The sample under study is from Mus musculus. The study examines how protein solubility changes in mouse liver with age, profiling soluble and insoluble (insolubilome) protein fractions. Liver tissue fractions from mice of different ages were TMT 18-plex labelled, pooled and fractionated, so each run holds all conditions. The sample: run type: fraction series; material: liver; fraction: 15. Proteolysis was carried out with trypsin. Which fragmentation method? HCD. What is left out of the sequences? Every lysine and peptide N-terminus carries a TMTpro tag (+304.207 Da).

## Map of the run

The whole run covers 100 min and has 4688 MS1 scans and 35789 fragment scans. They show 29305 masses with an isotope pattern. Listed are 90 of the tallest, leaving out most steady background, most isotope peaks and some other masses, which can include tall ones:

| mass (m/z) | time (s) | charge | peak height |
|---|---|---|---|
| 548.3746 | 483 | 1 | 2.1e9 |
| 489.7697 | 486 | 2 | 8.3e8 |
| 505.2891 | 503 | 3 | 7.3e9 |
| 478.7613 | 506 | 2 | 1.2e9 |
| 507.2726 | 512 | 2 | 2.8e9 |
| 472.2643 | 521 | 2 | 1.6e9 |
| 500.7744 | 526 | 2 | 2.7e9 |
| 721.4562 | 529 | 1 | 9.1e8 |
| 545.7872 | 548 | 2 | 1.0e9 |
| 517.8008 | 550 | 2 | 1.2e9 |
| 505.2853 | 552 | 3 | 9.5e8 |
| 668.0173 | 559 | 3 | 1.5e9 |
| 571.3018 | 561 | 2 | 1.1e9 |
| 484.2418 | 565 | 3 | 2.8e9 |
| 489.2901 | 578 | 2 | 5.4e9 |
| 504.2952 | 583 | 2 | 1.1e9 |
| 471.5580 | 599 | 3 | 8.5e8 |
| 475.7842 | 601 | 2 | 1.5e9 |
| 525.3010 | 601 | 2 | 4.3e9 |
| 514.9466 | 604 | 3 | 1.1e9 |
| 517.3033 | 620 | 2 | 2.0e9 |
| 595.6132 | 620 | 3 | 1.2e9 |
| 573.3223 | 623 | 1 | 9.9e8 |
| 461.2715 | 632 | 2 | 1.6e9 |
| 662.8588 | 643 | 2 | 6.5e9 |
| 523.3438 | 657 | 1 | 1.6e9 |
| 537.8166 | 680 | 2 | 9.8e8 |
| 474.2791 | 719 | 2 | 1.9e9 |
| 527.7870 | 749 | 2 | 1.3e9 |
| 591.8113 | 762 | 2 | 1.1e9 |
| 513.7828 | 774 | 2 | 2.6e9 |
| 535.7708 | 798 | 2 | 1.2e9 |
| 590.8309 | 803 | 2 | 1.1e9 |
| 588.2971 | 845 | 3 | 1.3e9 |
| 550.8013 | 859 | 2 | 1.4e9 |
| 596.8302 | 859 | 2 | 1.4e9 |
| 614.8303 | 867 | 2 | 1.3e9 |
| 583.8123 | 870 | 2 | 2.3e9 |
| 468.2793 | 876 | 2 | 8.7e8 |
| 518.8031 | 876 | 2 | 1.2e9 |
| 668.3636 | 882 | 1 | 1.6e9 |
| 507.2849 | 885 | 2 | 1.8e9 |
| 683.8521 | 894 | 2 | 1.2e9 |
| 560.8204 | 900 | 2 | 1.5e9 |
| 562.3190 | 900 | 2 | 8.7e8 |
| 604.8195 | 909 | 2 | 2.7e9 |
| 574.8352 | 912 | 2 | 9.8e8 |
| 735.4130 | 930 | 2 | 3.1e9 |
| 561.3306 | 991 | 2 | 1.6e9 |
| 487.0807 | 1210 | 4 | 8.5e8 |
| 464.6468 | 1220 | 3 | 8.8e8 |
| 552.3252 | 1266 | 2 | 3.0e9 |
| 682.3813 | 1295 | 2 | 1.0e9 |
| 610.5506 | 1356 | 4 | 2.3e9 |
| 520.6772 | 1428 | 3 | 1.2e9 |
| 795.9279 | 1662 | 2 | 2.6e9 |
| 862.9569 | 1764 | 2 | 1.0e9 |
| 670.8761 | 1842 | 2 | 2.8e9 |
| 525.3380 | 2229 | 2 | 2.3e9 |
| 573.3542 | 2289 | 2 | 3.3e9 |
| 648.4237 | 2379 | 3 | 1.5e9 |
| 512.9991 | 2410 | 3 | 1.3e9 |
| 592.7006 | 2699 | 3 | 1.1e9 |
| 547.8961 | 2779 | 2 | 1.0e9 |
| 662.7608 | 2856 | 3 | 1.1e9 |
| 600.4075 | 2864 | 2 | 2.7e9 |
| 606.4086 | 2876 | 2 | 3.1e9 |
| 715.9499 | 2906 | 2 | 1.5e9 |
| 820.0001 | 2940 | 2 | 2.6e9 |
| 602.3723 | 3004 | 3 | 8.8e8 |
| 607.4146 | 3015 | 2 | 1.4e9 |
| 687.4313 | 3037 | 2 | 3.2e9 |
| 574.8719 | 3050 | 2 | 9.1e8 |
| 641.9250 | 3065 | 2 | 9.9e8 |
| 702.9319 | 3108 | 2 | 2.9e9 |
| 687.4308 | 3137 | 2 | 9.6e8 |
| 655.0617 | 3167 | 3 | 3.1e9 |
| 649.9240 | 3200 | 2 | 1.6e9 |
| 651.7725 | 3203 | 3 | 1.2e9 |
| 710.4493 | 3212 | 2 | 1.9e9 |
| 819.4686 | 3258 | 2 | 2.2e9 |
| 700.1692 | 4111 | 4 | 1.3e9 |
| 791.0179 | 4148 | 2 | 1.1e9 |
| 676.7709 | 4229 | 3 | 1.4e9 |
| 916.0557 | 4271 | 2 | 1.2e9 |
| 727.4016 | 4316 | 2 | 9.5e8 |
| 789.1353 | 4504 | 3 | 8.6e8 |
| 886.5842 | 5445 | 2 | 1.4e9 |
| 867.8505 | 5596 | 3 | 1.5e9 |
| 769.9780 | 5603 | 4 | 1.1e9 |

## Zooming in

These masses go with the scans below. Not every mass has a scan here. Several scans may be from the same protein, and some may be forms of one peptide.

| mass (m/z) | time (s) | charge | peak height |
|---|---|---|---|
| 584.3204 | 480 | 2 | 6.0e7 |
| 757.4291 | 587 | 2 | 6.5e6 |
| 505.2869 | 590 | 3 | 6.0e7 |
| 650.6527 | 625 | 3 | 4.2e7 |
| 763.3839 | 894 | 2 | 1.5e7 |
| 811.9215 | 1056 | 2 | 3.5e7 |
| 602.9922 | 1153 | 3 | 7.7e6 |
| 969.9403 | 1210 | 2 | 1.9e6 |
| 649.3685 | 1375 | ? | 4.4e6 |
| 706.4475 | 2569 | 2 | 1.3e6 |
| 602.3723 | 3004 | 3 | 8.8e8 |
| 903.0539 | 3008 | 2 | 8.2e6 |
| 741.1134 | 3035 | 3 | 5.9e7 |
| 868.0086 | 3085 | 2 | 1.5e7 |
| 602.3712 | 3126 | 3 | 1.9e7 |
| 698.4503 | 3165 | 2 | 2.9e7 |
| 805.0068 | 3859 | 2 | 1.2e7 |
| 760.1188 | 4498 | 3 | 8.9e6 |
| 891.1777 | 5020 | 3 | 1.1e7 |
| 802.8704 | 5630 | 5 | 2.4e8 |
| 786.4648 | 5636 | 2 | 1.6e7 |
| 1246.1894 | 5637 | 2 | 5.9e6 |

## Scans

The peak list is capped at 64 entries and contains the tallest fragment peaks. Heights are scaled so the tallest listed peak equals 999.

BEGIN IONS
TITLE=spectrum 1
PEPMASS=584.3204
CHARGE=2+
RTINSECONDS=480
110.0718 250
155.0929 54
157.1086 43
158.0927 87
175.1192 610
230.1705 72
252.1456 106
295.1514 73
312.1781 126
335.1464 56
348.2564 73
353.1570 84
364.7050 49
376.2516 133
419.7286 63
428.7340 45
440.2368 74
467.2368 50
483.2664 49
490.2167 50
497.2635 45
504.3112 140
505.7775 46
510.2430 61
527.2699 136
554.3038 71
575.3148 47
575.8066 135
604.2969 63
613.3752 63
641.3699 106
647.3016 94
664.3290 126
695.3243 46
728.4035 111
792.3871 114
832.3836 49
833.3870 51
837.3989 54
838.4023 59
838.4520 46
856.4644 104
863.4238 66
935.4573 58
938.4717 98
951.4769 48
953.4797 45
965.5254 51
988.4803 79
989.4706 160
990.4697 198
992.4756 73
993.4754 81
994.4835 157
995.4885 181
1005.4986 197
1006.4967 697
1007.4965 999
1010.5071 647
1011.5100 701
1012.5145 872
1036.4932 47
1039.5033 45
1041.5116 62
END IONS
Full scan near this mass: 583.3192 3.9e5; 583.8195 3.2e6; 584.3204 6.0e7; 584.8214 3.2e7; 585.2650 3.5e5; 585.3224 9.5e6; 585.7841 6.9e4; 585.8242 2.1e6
Proposed sequence: AQHSQHR 0.99
Labelled peaks: 110.0718 -> immonium H, 157.1086 -> y1-H2O, 158.0927 -> y1-NH3, 175.1192 -> y1, 295.1514 -> y2-NH3, 312.1781 -> y2, 335.1464 -> int QHS-H2O, 348.2564 -> a1, 353.1570 -> int QHS, 364.7050 -> b4^2, 376.2516 -> b1, 419.7286 -> b5-H2O^2, 428.7340 -> b5^2, 440.2368 -> y3, 490.2167 -> int HSQH, 497.2635 -> b6^2, 504.3112 -> b2, 510.2430 -> y4-NH3, 527.2699 -> y4, 575.3148 -> prec-H2O^2, 575.8066 -> prec-NH3^2, 613.3752 -> a3, 641.3699 -> b3, 647.3016 -> y5-NH3, 664.3290 -> y5, 728.4035 -> b4, 792.3871 -> y6, 838.4520 -> b5-H2O, 856.4644 -> b5

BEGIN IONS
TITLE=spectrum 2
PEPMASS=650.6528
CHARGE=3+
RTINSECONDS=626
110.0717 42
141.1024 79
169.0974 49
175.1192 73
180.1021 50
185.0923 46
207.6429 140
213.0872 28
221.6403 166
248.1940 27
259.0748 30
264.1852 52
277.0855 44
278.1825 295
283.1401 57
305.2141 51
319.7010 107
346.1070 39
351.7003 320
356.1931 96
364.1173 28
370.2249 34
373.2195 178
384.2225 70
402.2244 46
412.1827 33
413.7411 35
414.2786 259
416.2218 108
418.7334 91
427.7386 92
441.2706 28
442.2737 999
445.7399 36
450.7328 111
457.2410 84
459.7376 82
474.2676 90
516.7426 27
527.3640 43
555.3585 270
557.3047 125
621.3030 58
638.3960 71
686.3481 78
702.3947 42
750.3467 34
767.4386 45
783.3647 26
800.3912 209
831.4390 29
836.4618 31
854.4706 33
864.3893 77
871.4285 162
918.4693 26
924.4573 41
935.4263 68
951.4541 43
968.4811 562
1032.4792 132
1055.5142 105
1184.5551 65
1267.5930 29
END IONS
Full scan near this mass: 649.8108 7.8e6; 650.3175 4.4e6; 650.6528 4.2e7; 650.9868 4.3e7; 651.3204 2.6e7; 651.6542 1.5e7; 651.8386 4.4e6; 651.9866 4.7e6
Proposed sequence: HLM[Oxidation]ESPANEM[Oxidation]TPTR 0.99
Labelled peaks: 110.0717 -> immonium H, 141.1024 -> int PA-CO, 169.0974 -> int PA, 175.1192 -> y1, 185.0923 -> int SP, 221.6403 -> b1^2, 259.0748 -> int M[Oxidation]E-H2O, 277.0855 -> int M[Oxidation]E, 278.1825 -> b2^2, 283.1401 -> int PAN, 305.2141 -> tag ion, 346.1070 -> int M[Oxidation]ES-H2O, 351.7003 -> b3^2, 356.1931 -> y3-NH3, 364.1173 -> int M[Oxidation]ES, 373.2195 -> y3, 412.1827 -> int PANE, 414.2786 -> a1, 416.2218 -> b4^2, 442.2737 -> b1, 450.7328 -> b5-H2O^2, 457.2410 -> y4-NH3, 459.7376 -> b5^2, 474.2676 -> y4, 516.7426 -> y9^2, 527.3640 -> a2, 555.3585 -> b2, 557.3047 -> y5-CH4SO, 621.3030 -> y5, 638.3960 -> b3-CH4SO, 686.3481 -> y6-CH4SO, 702.3947 -> b3, 750.3467 -> y6, 767.4386 -> b4-CH4SO, 800.3912 -> y7-CH4SO, 831.4390 -> b4, 854.4706 -> b5-CH4SO, 864.3893 -> y7, 871.4285 -> y8-CH4SO, 918.4693 -> b5, 935.4263 -> y8, 968.4811 -> y9-CH4SO, 1032.4792 -> y9, 1055.5142 -> y10-CH4SO, 1184.5551 -> y11-CH4SO

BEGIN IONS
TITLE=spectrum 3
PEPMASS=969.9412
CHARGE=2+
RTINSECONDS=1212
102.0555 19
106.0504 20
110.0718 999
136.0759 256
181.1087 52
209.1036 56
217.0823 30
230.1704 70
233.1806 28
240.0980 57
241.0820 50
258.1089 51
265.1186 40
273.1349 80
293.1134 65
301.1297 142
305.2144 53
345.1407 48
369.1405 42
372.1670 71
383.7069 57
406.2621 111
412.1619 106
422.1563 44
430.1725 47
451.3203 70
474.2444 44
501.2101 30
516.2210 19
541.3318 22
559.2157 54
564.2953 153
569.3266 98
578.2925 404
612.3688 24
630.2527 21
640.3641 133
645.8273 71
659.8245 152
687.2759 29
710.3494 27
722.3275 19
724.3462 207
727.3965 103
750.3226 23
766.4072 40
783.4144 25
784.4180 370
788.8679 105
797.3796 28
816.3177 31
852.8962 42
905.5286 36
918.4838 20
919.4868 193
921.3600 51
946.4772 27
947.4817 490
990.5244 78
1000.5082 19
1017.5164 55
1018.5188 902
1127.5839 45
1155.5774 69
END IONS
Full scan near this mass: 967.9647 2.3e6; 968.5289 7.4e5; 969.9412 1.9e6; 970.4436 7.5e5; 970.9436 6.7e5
Proposed sequence: TYASGYAHYEEQES 0.99
Labelled peaks: 102.0555 -> immonium E, 106.0504 -> y1, 110.0718 -> immonium H, 136.0759 -> immonium Y, 181.1087 -> int AH-CO, 209.1036 -> int AH, 217.0823 -> y2-H2O, 240.0980 -> int EQ-H2O, 258.1089 -> int EQ, 265.1186 -> int YE-CO, 273.1349 -> int HY-CO, 293.1134 -> int YE, 301.1297 -> int HY, 305.2144 -> tag ion, 345.1407 -> y3-H2O, 372.1670 -> int YAH, 406.2621 -> b1, 412.1619 -> int HYE-H2O, 422.1563 -> int YEE, 430.1725 -> int HYE, 501.2101 -> int AHYE, 541.3318 -> a2, 559.2157 -> int HYEE, 569.3266 -> b2, 578.2925 -> b8^2, 612.3688 -> a3, 640.3641 -> b3, 659.8245 -> b9^2, 724.3462 -> b10^2, 727.3965 -> b4, 766.4072 -> b5-H2O, 784.4180 -> b5, 788.8679 -> b11^2, 852.8962 -> b12^2, 919.4868 -> a6, 921.3600 -> y7, 947.4817 -> b6, 990.5244 -> a7, 1000.5082 -> b7-H2O, 1018.5188 -> b7, 1127.5839 -> a8, 1155.5774 -> b8

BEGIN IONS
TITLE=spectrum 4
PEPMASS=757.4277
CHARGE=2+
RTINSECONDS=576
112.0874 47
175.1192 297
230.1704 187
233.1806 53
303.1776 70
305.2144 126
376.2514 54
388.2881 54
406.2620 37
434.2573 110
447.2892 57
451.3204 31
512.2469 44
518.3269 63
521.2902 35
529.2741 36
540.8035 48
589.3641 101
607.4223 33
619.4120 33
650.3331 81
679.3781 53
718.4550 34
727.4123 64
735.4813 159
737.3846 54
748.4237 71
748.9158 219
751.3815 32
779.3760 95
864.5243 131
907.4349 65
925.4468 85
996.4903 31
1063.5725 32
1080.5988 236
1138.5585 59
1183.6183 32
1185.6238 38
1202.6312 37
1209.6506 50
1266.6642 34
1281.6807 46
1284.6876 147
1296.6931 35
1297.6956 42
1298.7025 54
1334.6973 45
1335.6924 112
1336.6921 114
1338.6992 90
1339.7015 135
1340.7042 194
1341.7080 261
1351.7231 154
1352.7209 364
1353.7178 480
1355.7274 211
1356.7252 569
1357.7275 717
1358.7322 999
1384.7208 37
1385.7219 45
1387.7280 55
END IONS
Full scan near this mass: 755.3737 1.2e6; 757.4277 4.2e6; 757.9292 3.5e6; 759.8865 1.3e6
Proposed sequence: ESEEQKR 0.99
Labelled peaks: 112.0874 -> immonium R-NH3, 175.1192 -> y1, 305.2144 -> tag ion, 406.2620 -> a1, 434.2573 -> b1, 521.2902 -> b2, 540.8035 -> y6^2, 607.4223 -> y2, 650.3331 -> b3, 718.4550 -> y3-NH3, 735.4813 -> y3, 748.4237 -> prec-H2O^2, 748.9158 -> prec-NH3^2, 751.3815 -> a4, 779.3760 -> b4, 864.5243 -> y4, 907.4349 -> b5, 1063.5725 -> y6-NH3, 1080.5988 -> y6

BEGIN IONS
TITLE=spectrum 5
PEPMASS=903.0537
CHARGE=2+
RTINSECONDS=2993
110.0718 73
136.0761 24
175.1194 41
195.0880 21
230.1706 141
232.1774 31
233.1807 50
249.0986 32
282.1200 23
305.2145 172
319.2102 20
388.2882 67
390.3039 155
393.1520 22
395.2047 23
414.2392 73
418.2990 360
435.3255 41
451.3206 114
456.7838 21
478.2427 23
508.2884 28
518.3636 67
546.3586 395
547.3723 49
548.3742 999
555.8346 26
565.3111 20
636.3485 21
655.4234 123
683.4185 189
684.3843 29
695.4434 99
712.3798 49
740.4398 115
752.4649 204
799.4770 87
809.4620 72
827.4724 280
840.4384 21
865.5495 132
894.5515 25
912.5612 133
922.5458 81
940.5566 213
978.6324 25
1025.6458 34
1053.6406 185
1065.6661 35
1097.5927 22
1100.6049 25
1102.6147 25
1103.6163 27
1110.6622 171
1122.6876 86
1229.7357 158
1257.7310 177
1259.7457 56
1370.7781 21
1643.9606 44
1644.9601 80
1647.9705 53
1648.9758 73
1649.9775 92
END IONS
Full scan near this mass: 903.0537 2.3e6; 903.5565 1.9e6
Proposed sequence: LQHGSILGFPK 0.99
Labelled peaks: 110.0718 -> immonium H, 195.0880 -> int HG, 282.1200 -> int HGS, 305.2145 -> tag ion, 390.3039 -> a1, 395.2047 -> int HGSI, 414.2392 -> b5^2, 418.2990 -> b1, 451.3206 -> y1, 518.3636 -> a2, 546.3586 -> b2, 548.3742 -> y2, 555.8346 -> b8^2, 655.4234 -> a3, 683.4185 -> b3, 695.4434 -> y3, 740.4398 -> b4, 752.4649 -> y4, 799.4770 -> a5, 809.4620 -> b5-H2O, 827.4724 -> b5, 865.5495 -> y5, 912.5612 -> a6, 922.5458 -> b6-H2O, 940.5566 -> b6, 978.6324 -> y6, 1025.6458 -> a7, 1053.6406 -> b7, 1065.6661 -> y7, 1110.6622 -> b8, 1122.6876 -> y8, 1229.7357 -> a9, 1257.7310 -> b9, 1259.7457 -> y9, 1370.7781 -> y10-NH3

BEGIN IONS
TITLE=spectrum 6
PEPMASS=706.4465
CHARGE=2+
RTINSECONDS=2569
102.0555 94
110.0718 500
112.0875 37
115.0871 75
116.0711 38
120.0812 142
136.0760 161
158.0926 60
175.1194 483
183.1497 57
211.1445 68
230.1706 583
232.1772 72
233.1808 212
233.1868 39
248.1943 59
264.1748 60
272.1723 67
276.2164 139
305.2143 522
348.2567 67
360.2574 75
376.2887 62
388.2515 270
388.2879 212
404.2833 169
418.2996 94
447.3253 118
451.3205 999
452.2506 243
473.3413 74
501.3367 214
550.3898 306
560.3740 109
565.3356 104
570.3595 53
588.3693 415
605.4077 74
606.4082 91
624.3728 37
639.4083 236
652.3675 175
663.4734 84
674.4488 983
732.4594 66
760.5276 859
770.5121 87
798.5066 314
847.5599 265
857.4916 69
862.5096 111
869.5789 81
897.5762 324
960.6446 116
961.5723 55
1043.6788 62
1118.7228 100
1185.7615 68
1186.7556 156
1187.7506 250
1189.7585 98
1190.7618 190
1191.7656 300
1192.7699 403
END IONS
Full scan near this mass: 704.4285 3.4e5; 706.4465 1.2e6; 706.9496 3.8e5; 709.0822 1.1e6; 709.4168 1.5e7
Proposed sequence: M[Oxidation]LSPLVK 0.99
Labelled peaks: 305.2143 -> tag ion, 451.3205 -> y1, 452.2506 -> b1, 501.3367 -> b2-CH4SO, 550.3898 -> y2, 565.3356 -> b2, 588.3693 -> b3-CH4SO, 624.3728 -> a3, 652.3675 -> b3, 663.4734 -> y3, 674.4488 -> prec-CH4SO^2, 760.5276 -> y4, 798.5066 -> b5-CH4SO, 847.5599 -> y5, 862.5096 -> b5, 897.5762 -> b6-CH4SO, 960.6446 -> y6, 961.5723 -> b6

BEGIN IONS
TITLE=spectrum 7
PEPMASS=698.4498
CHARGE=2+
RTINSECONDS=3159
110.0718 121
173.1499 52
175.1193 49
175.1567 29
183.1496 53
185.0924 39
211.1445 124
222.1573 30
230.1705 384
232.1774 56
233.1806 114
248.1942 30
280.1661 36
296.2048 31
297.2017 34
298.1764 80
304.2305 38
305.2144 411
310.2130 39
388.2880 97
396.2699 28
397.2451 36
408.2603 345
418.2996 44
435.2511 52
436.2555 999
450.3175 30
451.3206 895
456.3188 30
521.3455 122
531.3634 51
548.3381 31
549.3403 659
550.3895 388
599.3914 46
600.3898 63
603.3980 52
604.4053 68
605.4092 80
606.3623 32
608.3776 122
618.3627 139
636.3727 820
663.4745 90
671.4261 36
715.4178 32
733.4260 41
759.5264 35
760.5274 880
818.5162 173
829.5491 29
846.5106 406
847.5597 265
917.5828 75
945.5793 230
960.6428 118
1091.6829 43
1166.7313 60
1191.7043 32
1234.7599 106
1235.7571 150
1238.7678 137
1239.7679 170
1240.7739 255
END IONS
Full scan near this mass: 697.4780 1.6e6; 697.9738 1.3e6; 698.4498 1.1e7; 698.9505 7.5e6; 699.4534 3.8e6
Compared with scan 6, this peptide measures about 15.99 Da lighter. Shared peaks include scan 6's y1, y2, y3, y4, y5 and y6. Moved by the same mass: that scan's b1 to 436.2555, b2 to 549.3403, b3 to 636.3727, b5 to 846.5106, b6 to 945.5793.
Proposed sequence: MLSPLVK 0.99
Labelled peaks: 183.1496 -> int PL-CO, 185.0924 -> int SP, 211.1445 -> int PL, 280.1661 -> int LSP-H2O, 298.1764 -> int LSP, 305.2144 -> tag ion, 310.2130 -> int PLV, 397.2451 -> int SPLV, 408.2603 -> a1, 436.2555 -> b1, 451.3206 -> y1, 521.3455 -> a2, 549.3403 -> b2, 550.3895 -> y2, 608.3776 -> a3, 618.3627 -> b3-H2O, 636.3727 -> b3, 663.4745 -> y3, 715.4178 -> b4-H2O, 733.4260 -> b4, 760.5274 -> y4, 818.5162 -> a5, 829.5491 -> y5-H2O, 846.5106 -> b5, 847.5597 -> y5, 917.5828 -> a6, 945.5793 -> b6, 960.6428 -> y6

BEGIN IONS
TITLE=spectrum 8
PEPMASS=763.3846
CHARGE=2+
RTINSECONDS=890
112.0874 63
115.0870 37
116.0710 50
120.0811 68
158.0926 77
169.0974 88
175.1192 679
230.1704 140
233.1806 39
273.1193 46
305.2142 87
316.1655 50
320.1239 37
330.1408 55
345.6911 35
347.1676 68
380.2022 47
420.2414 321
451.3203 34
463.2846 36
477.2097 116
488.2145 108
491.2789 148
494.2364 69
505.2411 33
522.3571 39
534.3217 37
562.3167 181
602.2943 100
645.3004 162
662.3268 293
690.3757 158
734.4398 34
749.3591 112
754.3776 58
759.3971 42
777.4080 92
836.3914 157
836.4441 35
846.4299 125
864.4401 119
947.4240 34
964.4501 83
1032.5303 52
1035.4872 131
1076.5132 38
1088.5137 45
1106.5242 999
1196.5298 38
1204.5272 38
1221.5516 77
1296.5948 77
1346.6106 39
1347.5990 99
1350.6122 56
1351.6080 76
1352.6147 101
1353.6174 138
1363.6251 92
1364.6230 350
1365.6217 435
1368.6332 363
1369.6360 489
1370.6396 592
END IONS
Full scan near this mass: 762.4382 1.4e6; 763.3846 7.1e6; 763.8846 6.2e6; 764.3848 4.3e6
Proposed sequence: DAAQSSPAFGDR 0.99
Labelled peaks: 112.0874 -> immonium R-NH3, 120.0811 -> immonium F, 158.0926 -> y1-NH3, 169.0974 -> int PA, 175.1192 -> y1, 273.1193 -> y2-NH3, 305.2142 -> tag ion, 316.1655 -> int PAF, 320.1239 -> int FGD, 330.1408 -> y3-NH3, 347.1676 -> y3, 420.2414 -> b1, 463.2846 -> a2, 477.2097 -> y4-NH3, 488.2145 -> int PAFGD, 491.2789 -> b2, 494.2364 -> y4, 534.3217 -> a3, 562.3167 -> b3, 645.3004 -> y6-NH3, 662.3268 -> y6, 690.3757 -> b4, 749.3591 -> y7, 754.3776 -> prec-H2O^2, 759.3971 -> b5-H2O, 777.4080 -> b5, 836.3914 -> y8, 836.4441 -> a6, 846.4299 -> b6-H2O, 864.4401 -> b6, 947.4240 -> y9-NH3, 964.4501 -> y9, 1032.5303 -> b8, 1035.4872 -> y10, 1088.5137 -> y11-H2O, 1106.5242 -> y11

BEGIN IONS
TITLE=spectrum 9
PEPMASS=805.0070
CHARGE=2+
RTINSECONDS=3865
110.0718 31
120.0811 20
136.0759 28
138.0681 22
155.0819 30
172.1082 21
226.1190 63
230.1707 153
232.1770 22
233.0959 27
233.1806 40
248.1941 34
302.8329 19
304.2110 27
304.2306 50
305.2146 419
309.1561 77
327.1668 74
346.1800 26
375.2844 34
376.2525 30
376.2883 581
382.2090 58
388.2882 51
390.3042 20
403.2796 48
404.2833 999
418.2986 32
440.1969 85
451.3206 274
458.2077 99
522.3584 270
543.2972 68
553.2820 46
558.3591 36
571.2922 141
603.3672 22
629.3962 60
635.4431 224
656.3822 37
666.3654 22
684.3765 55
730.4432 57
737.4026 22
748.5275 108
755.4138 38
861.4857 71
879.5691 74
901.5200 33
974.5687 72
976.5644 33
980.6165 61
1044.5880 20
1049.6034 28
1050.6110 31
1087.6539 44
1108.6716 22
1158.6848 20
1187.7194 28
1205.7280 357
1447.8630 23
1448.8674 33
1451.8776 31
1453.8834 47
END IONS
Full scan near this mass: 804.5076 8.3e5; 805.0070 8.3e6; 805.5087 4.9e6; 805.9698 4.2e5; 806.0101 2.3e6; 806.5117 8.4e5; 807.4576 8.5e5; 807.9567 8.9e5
Proposed sequence: VPGATMLLAK 0.99
Labelled peaks: 155.0819 -> int PG, 226.1190 -> int PGA, 233.0959 -> int TM, 305.2146 -> tag ion, 327.1668 -> int PGAT, 346.1800 -> int TML, 376.2883 -> a1, 404.2833 -> b1, 451.3206 -> y1, 458.2077 -> int PGATM, 522.3584 -> y2, 558.3591 -> b3, 571.2922 -> int PGATML, 603.3672 -> y9^2, 629.3962 -> b4, 635.4431 -> y3, 730.4432 -> b5, 748.5275 -> y4, 861.4857 -> b6, 879.5691 -> y5, 974.5687 -> b7, 980.6165 -> y6, 1087.6539 -> b8, 1108.6716 -> y8, 1158.6848 -> b9, 1187.7194 -> y9-H2O, 1205.7280 -> y9

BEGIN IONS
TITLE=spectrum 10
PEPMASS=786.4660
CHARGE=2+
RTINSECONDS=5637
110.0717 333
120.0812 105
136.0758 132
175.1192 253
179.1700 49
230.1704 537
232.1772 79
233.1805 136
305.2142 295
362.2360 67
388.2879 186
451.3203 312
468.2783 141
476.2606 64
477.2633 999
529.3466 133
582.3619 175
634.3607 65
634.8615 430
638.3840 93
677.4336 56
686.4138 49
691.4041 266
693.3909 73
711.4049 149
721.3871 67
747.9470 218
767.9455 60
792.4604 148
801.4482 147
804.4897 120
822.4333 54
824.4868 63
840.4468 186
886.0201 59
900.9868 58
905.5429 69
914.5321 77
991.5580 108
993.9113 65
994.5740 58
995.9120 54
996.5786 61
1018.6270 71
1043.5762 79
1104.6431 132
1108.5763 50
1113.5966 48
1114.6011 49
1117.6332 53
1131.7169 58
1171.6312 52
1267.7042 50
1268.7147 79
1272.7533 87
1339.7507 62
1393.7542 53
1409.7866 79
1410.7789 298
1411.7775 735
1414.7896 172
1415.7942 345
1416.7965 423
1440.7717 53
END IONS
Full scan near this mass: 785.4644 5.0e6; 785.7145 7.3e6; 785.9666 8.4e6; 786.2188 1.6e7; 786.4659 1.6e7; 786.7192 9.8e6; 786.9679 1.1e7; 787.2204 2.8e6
Proposed sequence: YLGYLEQLLR 0.90
Labelled peaks: 136.0758 -> immonium Y, 175.1192 -> y1, 305.2142 -> tag ion, 468.2783 -> b1, 529.3466 -> y4, 638.3840 -> b3, 801.4482 -> b4, 914.5321 -> b5, 991.5580 -> y8, 1043.5762 -> b6, 1104.6431 -> y9, 1171.6312 -> b7

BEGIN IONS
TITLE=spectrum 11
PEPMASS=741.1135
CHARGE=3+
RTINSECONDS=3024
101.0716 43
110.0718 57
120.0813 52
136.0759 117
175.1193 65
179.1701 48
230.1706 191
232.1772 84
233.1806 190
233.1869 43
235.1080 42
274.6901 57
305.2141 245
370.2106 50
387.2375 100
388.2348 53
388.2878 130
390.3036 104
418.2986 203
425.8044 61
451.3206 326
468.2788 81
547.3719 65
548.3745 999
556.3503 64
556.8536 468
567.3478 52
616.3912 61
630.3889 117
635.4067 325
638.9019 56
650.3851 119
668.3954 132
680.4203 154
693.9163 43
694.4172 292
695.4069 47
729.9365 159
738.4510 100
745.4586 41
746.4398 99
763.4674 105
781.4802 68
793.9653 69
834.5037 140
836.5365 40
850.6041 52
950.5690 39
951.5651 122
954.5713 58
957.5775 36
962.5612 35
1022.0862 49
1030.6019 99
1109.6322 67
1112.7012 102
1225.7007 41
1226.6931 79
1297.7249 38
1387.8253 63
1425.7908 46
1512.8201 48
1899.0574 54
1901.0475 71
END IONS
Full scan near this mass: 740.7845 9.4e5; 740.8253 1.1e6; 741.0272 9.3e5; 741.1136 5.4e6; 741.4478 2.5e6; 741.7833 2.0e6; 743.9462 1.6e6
Proposed sequence: LKFDFQAQSPK 0.99
Labelled peaks: 101.0716 -> immonium Q, 120.0813 -> immonium F, 274.6901 -> y2^2, 305.2141 -> tag ion, 390.3036 -> a1, 418.2986 -> b1, 425.8044 -> b2^2, 451.3206 -> y1, 548.3745 -> y2, 556.8536 -> b4^2, 630.3889 -> b5^2, 635.4067 -> y3, 694.4172 -> b6^2, 695.4069 -> int KFD, 729.9365 -> b7^2, 745.4586 -> y4-H2O, 746.4398 -> y4-NH3, 763.4674 -> y4, 793.9653 -> b8^2, 834.5037 -> y5, 850.6041 -> b2, 962.5612 -> y6, 1109.6322 -> y7, 1112.7012 -> b4, 1387.8253 -> b6

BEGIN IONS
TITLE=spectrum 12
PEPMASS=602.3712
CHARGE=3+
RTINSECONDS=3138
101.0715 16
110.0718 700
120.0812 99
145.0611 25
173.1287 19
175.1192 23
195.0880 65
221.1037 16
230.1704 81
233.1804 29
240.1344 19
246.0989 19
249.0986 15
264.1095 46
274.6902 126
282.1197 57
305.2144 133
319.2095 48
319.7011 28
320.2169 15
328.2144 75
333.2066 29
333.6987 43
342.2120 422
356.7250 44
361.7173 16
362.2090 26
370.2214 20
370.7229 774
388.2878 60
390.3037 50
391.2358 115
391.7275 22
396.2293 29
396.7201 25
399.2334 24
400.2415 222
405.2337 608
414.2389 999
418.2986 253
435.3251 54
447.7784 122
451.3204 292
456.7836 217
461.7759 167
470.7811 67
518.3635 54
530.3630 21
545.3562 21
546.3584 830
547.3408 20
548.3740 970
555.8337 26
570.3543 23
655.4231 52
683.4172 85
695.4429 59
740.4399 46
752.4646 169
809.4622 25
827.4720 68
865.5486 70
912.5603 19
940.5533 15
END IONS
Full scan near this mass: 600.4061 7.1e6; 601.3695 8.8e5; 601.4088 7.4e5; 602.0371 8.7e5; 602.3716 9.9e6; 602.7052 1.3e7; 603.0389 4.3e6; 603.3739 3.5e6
Same neutral mass as scan 5, at another charge, but 2 min later. Recurring here: that scan's b5^2, b6, b8^2, y1, y2, y3, y4 and y5.
Proposed sequence: LQHGSILGFPK 0.99
Labelled peaks: 101.0715 -> immonium Q, 110.0718 -> immonium H, 120.0812 -> immonium F, 145.0611 -> int GS, 195.0880 -> int HG, 264.1095 -> int HGS-H2O, 274.6902 -> y2^2, 282.1197 -> int HGS, 305.2144 -> tag ion, 333.2066 -> b3-H2O^2, 333.6987 -> b3-NH3^2, 342.2120 -> b3^2, 361.7173 -> b4-H2O^2, 362.2090 -> b4-NH3^2, 370.7229 -> b4^2, 390.3037 -> a1, 405.2337 -> b5-H2O^2, 414.2389 -> b5^2, 418.2986 -> b1, 451.3204 -> y1, 461.7759 -> b6-H2O^2, 470.7811 -> b6^2, 518.3635 -> a2, 530.3630 -> y2-H2O, 546.3584 -> b2, 548.3740 -> y2, 555.8337 -> b8^2, 655.4231 -> a3, 683.4172 -> b3, 695.4429 -> y3, 740.4399 -> b4, 752.4646 -> y4, 809.4622 -> b5-H2O, 827.4720 -> b5, 865.5486 -> y5, 912.5603 -> a6, 940.5533 -> b6

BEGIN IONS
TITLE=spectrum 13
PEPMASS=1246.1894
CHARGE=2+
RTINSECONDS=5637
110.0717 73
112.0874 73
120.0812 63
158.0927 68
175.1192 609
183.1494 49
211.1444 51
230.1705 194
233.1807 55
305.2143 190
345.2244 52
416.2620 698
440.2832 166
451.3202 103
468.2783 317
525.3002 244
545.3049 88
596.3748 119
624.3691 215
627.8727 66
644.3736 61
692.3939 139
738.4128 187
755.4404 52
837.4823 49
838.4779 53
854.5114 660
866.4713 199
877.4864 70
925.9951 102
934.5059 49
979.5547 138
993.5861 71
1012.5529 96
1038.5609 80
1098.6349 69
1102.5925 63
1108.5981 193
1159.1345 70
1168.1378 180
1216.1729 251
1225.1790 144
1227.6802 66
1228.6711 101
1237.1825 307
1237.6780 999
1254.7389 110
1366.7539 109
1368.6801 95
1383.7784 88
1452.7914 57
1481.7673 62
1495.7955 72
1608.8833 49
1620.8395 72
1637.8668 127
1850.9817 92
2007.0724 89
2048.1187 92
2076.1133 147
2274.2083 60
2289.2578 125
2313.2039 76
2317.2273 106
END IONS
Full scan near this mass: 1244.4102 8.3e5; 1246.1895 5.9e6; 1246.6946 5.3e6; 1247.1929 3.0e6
Proposed sequence: YGVNQLEEMLRPLVEAGLR 0.99
Labelled peaks: 112.0874 -> immonium R-NH3, 158.0927 -> y1-NH3, 175.1192 -> y1, 183.1494 -> int PL-CO, 211.1444 -> int PL, 305.2143 -> tag ion, 345.2244 -> y3, 416.2620 -> y4, 440.2832 -> a1, 468.2783 -> b1, 525.3002 -> b2, 545.3049 -> y5, 596.3748 -> a3, 624.3691 -> b3, 627.8727 -> y11^2, 644.3736 -> y6, 692.3939 -> y12^2, 738.4128 -> b4, 837.4823 -> y8-NH3, 838.4779 -> a5, 854.5114 -> y8, 866.4713 -> b5, 877.4864 -> y15^2, 925.9951 -> y16-NH3^2, 934.5059 -> y16^2, 979.5547 -> b6, 993.5861 -> y9-NH3, 1012.5529 -> y18^2, 1038.5609 -> b15^2, 1102.5925 -> b17^2, 1108.5981 -> b7, 1159.1345 -> b18^2, 1237.1825 -> prec-H2O^2, 1237.6780 -> prec-NH3^2, 1254.7389 -> y11, 1366.7539 -> y12-NH3, 1368.6801 -> b9, 1383.7784 -> y12, 1481.7673 -> b10, 1495.7955 -> y13-NH3, 1608.8833 -> y14-NH3, 1620.8395 -> b11-NH3, 1637.8668 -> b11, 1850.9817 -> y16-NH3, 2007.0724 -> y18-NH3, 2048.1187 -> a15, 2076.1133 -> b15

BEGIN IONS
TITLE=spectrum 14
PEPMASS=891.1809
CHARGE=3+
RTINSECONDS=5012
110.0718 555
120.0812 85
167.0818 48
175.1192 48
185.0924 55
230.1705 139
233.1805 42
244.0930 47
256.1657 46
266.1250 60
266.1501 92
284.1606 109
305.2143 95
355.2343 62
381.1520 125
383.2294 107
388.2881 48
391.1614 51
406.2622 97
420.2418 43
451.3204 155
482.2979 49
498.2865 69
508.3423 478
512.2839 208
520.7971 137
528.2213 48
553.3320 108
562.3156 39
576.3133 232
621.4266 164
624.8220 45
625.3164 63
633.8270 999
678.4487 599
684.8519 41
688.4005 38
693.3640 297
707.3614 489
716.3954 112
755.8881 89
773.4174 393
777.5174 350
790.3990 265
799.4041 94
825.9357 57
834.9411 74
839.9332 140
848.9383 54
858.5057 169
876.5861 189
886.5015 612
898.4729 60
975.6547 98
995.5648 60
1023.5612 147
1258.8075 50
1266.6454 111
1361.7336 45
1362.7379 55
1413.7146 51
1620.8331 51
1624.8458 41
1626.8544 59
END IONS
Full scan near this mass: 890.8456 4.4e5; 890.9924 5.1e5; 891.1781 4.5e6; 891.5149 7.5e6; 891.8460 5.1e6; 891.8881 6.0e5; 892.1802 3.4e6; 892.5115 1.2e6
Proposed sequence: TFYGLHQDFPSVVVVGLGK 0.99
Labelled peaks: 110.0718 -> immonium H, 120.0812 -> immonium F, 167.0818 -> int PS-H2O, 185.0924 -> int PS, 244.0930 -> int QD, 256.1657 -> int VVG, 266.1250 -> int HQ, 266.1501 -> int PSV-H2O, 284.1606 -> int PSV, 305.2143 -> tag ion, 355.2343 -> int VVVG, 381.1520 -> int HQD, 383.2294 -> int PSVV, 391.1614 -> int QDF, 406.2622 -> b1, 451.3204 -> y1, 482.2979 -> int PSVVV, 508.3423 -> y2, 512.2839 -> b6^2, 528.2213 -> int HQDF, 553.3320 -> b2, 576.3133 -> b7^2, 621.4266 -> y3, 624.8220 -> b8-H2O^2, 625.3164 -> b8-NH3^2, 633.8270 -> b8^2, 678.4487 -> y4, 688.4005 -> a3, 707.3614 -> b9^2, 716.3954 -> b3, 755.8881 -> b10^2, 773.4174 -> b4, 777.5174 -> y5, 790.3990 -> b11-H2O^2, 799.4041 -> b11^2, 839.9332 -> b12-H2O^2, 848.9383 -> b12^2, 858.5057 -> a5, 876.5861 -> y6, 886.5015 -> b5, 898.4729 -> b13^2, 975.6547 -> y7, 995.5648 -> a6, 1023.5612 -> b6, 1258.8075 -> y10, 1266.6454 -> b8, 1413.7146 -> b9

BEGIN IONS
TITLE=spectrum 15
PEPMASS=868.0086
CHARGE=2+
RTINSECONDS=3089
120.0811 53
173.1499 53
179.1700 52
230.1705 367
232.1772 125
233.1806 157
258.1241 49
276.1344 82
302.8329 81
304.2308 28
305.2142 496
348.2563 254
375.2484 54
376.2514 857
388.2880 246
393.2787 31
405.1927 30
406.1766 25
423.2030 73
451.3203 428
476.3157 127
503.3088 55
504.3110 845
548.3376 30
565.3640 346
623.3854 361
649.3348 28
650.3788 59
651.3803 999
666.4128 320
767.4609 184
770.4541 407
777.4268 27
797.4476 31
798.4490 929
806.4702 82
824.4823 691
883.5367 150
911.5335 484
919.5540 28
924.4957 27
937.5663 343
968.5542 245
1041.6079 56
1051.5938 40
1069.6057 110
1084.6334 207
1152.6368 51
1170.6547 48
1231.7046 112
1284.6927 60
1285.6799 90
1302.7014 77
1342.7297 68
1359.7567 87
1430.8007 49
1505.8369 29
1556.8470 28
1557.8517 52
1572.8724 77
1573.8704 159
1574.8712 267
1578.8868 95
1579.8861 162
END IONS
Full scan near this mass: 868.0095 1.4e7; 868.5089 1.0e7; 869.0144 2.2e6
Proposed sequence: AQFFLGTTNK 0.99
Labelled peaks: 120.0811 -> immonium F, 276.1344 -> int QF, 305.2142 -> tag ion, 348.2563 -> a1, 376.2514 -> b1, 423.2030 -> int QFF, 451.3203 -> y1, 476.3157 -> a2, 504.3110 -> b2, 548.3376 -> y2-NH3, 565.3640 -> y2, 623.3854 -> a3, 651.3803 -> b3, 666.4128 -> y3, 767.4609 -> y4, 770.4541 -> a4, 798.4490 -> b4, 806.4702 -> y5-H2O, 824.4823 -> y5, 883.5367 -> a5, 911.5335 -> b5, 919.5540 -> y6-H2O, 937.5663 -> y6, 968.5542 -> b6, 1041.6079 -> a7, 1051.5938 -> b7-H2O, 1069.6057 -> b7, 1084.6334 -> y7, 1152.6368 -> b8-H2O, 1170.6547 -> b8, 1231.7046 -> y8, 1284.6927 -> b9, 1342.7297 -> y9-NH3, 1359.7567 -> y9

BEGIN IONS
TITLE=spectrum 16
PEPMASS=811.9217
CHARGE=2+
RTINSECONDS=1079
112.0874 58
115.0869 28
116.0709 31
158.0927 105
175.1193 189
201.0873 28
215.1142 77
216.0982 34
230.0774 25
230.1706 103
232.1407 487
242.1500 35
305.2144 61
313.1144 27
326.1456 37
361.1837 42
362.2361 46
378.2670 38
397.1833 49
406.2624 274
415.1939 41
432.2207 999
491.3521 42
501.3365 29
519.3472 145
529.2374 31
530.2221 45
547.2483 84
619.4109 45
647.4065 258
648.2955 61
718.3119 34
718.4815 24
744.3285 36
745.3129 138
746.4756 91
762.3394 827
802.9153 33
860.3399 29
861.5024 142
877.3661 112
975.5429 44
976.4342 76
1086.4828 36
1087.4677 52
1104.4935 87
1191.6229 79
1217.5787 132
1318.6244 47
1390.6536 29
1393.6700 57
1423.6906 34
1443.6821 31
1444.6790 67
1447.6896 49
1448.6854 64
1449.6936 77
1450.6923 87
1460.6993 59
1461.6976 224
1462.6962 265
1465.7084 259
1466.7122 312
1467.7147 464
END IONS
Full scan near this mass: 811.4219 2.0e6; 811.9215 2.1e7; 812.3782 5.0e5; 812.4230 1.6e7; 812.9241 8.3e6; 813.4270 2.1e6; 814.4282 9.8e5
Proposed sequence: TIQVDNTDAEGR 0.99
Labelled peaks: 112.0874 -> immonium R-NH3, 158.0927 -> y1-NH3, 175.1193 -> y1, 201.0873 -> int AE, 215.1142 -> y2-NH3, 216.0982 -> int NT, 230.0774 -> int DN, 232.1407 -> y2, 242.1500 -> int IQ, 305.2144 -> tag ion, 361.1837 -> y3, 378.2670 -> a1, 406.2624 -> b1, 415.1939 -> y4-NH3, 432.2207 -> y4, 491.3521 -> a2, 501.3365 -> b2-H2O, 519.3472 -> b2, 529.2374 -> y5-H2O, 530.2221 -> y5-NH3, 547.2483 -> y5, 619.4109 -> a3, 647.4065 -> b3, 648.2955 -> y6, 718.4815 -> a4, 744.3285 -> y7-H2O, 745.3129 -> y7-NH3, 746.4756 -> b4, 762.3394 -> y7, 802.9153 -> prec-H2O^2, 860.3399 -> y8-NH3, 861.5024 -> b5, 877.3661 -> y8, 975.5429 -> b6, 976.4342 -> y9, 1086.4828 -> y10-H2O, 1087.4677 -> y10-NH3, 1104.4935 -> y10, 1191.6229 -> b8, 1217.5787 -> y11

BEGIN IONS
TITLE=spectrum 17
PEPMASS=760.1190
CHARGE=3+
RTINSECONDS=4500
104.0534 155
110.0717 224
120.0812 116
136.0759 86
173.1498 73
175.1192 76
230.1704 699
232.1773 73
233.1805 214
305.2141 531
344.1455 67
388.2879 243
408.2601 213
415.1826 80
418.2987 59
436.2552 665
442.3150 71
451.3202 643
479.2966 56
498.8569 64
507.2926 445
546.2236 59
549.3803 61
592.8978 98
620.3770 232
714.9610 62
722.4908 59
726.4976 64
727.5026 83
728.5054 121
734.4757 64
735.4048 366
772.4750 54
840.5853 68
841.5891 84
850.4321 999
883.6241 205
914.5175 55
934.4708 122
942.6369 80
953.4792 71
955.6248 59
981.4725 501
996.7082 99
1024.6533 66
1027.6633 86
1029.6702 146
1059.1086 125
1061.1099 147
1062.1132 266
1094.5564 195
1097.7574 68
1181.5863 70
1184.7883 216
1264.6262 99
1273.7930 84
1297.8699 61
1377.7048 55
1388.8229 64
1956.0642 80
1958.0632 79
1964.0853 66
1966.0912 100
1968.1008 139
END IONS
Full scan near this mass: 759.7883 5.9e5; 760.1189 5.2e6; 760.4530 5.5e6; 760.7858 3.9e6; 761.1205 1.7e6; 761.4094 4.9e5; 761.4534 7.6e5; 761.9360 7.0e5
Proposed sequence: MALDDMISTLKK 0.99
Labelled peaks: 104.0534 -> immonium M, 305.2141 -> tag ion, 344.1455 -> int LDD, 408.2601 -> a1, 415.1826 -> int ALDD, 436.2552 -> b1, 442.3150 -> y2^2, 451.3202 -> y1, 479.2966 -> a2, 498.8569 -> y3^2, 507.2926 -> b2, 549.3803 -> y4^2, 592.8978 -> y5^2, 620.3770 -> b3, 714.9610 -> y7^2, 734.4757 -> int STLK, 735.4048 -> b4, 772.4750 -> y8^2, 850.4321 -> b5, 883.6241 -> y2, 914.5175 -> b11^2, 953.4792 -> a6, 981.4725 -> b6, 996.7082 -> y3, 1094.5564 -> b7, 1097.7574 -> y4, 1181.5863 -> b8, 1184.7883 -> y5, 1264.6262 -> b9-H2O, 1297.8699 -> y6, 1377.7048 -> b10-H2O

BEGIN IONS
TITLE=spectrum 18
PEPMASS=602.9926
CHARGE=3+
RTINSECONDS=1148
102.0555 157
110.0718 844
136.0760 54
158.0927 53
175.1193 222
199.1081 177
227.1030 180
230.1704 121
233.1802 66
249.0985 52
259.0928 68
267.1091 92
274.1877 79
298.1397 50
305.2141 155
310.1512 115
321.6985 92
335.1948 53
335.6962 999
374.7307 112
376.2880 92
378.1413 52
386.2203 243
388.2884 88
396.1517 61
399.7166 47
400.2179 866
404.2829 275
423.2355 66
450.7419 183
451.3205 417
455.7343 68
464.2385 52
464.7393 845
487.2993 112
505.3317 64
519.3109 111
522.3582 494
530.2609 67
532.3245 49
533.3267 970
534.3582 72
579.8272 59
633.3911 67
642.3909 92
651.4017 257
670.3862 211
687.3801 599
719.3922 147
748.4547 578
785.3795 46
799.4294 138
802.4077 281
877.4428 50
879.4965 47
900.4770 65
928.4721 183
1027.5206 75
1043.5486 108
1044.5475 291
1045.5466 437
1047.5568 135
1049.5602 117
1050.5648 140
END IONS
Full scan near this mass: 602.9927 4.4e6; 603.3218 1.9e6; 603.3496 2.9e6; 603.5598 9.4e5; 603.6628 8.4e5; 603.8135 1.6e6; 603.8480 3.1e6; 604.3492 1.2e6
Proposed sequence: VEHEEMPEAK 0.99
Labelled peaks: 102.0555 -> immonium E, 110.0718 -> immonium H, 199.1081 -> int PE-CO, 227.1030 -> int PE, 249.0985 -> int EH-H2O, 259.0928 -> int EE, 267.1091 -> int EH, 298.1397 -> int PEA, 305.2141 -> tag ion, 335.6962 -> b3^2, 374.7307 -> y4^2, 376.2880 -> a1, 378.1413 -> int EHE-H2O, 396.1517 -> int EHE, 400.2179 -> b4^2, 404.2829 -> b1, 451.3205 -> y1, 455.7343 -> b5-H2O^2, 464.7393 -> b5^2, 505.3317 -> a2, 522.3582 -> y2, 530.2609 -> b6^2, 533.3267 -> b2, 633.3911 -> y3-H2O, 642.3909 -> a3, 651.4017 -> y3, 670.3862 -> b3, 748.4547 -> y4, 799.4294 -> b4, 879.4965 -> y5, 900.4770 -> a5, 928.4721 -> b5

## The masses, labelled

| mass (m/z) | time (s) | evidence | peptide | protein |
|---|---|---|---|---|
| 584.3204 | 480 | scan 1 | AQHSQHR | Glud1 |
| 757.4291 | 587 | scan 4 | ESEEQKR | Glud1 |
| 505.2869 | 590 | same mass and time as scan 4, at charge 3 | ESEEQKR | Glud1 |
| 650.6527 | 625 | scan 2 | HLM[Oxidation]ESPANEM[Oxidation]TPTR | Lap3 |
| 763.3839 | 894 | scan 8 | DAAQSSPAFGDR | Alad |
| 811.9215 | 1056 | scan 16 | TIQVDNTDAEGR | Lap3 |
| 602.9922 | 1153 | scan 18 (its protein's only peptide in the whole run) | VEHEEMPEAK | Protein Njmu-R1 (Q9CYI0) (rests on one peptide) |
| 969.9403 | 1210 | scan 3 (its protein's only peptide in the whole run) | TYASGYAHYEEQES | Znf330 (rests on one peptide) |
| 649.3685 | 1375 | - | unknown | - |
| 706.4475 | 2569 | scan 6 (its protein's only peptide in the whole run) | M[Oxidation]LSPLVK | Ppcs (rests on one peptide) |
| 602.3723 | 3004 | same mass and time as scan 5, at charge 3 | LQHGSILGFPK | Glud1 |
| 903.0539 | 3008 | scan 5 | LQHGSILGFPK | Glud1 |
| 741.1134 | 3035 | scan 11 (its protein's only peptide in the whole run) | LKFDFQAQSPK | Sorbs3 (rests on one peptide) |
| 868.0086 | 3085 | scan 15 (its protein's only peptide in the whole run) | AQFFLGTTNK | Armc1 (rests on one peptide) |
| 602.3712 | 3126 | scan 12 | LQHGSILGFPK | Glud1 |
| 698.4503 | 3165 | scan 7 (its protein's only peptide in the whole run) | MLSPLVK | Ppcs (rests on one peptide) |
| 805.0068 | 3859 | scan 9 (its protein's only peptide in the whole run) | VPGATMLLAK | Aldh6a1 (rests on one peptide) |
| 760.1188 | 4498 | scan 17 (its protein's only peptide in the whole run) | MALDDMISTLKK | Cct3 (rests on one peptide) |
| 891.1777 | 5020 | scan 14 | TFYGLHQDFPSVVVVGLGK | Lap3 |
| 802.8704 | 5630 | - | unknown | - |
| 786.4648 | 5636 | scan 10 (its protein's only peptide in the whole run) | YLGYLEQLLR | CSN1S1 of Bos taurus, a contaminant (rests on one peptide) |
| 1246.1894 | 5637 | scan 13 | YGVNQLEEMLRPLVEAGLR | Alad |

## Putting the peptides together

- Scans 1, 4, 5 and 12: 3 peptides of Glutamate dehydrogenase 1, mitochondrial (Glud1, P26443). These scans cover residues 93-99, 137-143 and 353-363 of its 558 residues.
- Scans 2, 14 and 16: 3 peptides of Cytosol aminopeptidase (Lap3, Q9CPY7). These scans cover residues 85-103, 201-214 and 357-368 of its 519 residues.
- Scans 8 and 13: 2 peptides of Delta-aminolevulinic acid dehydratase (Alad, P10518). These scans cover residues 56-74 and 210-221 of its 330 residues.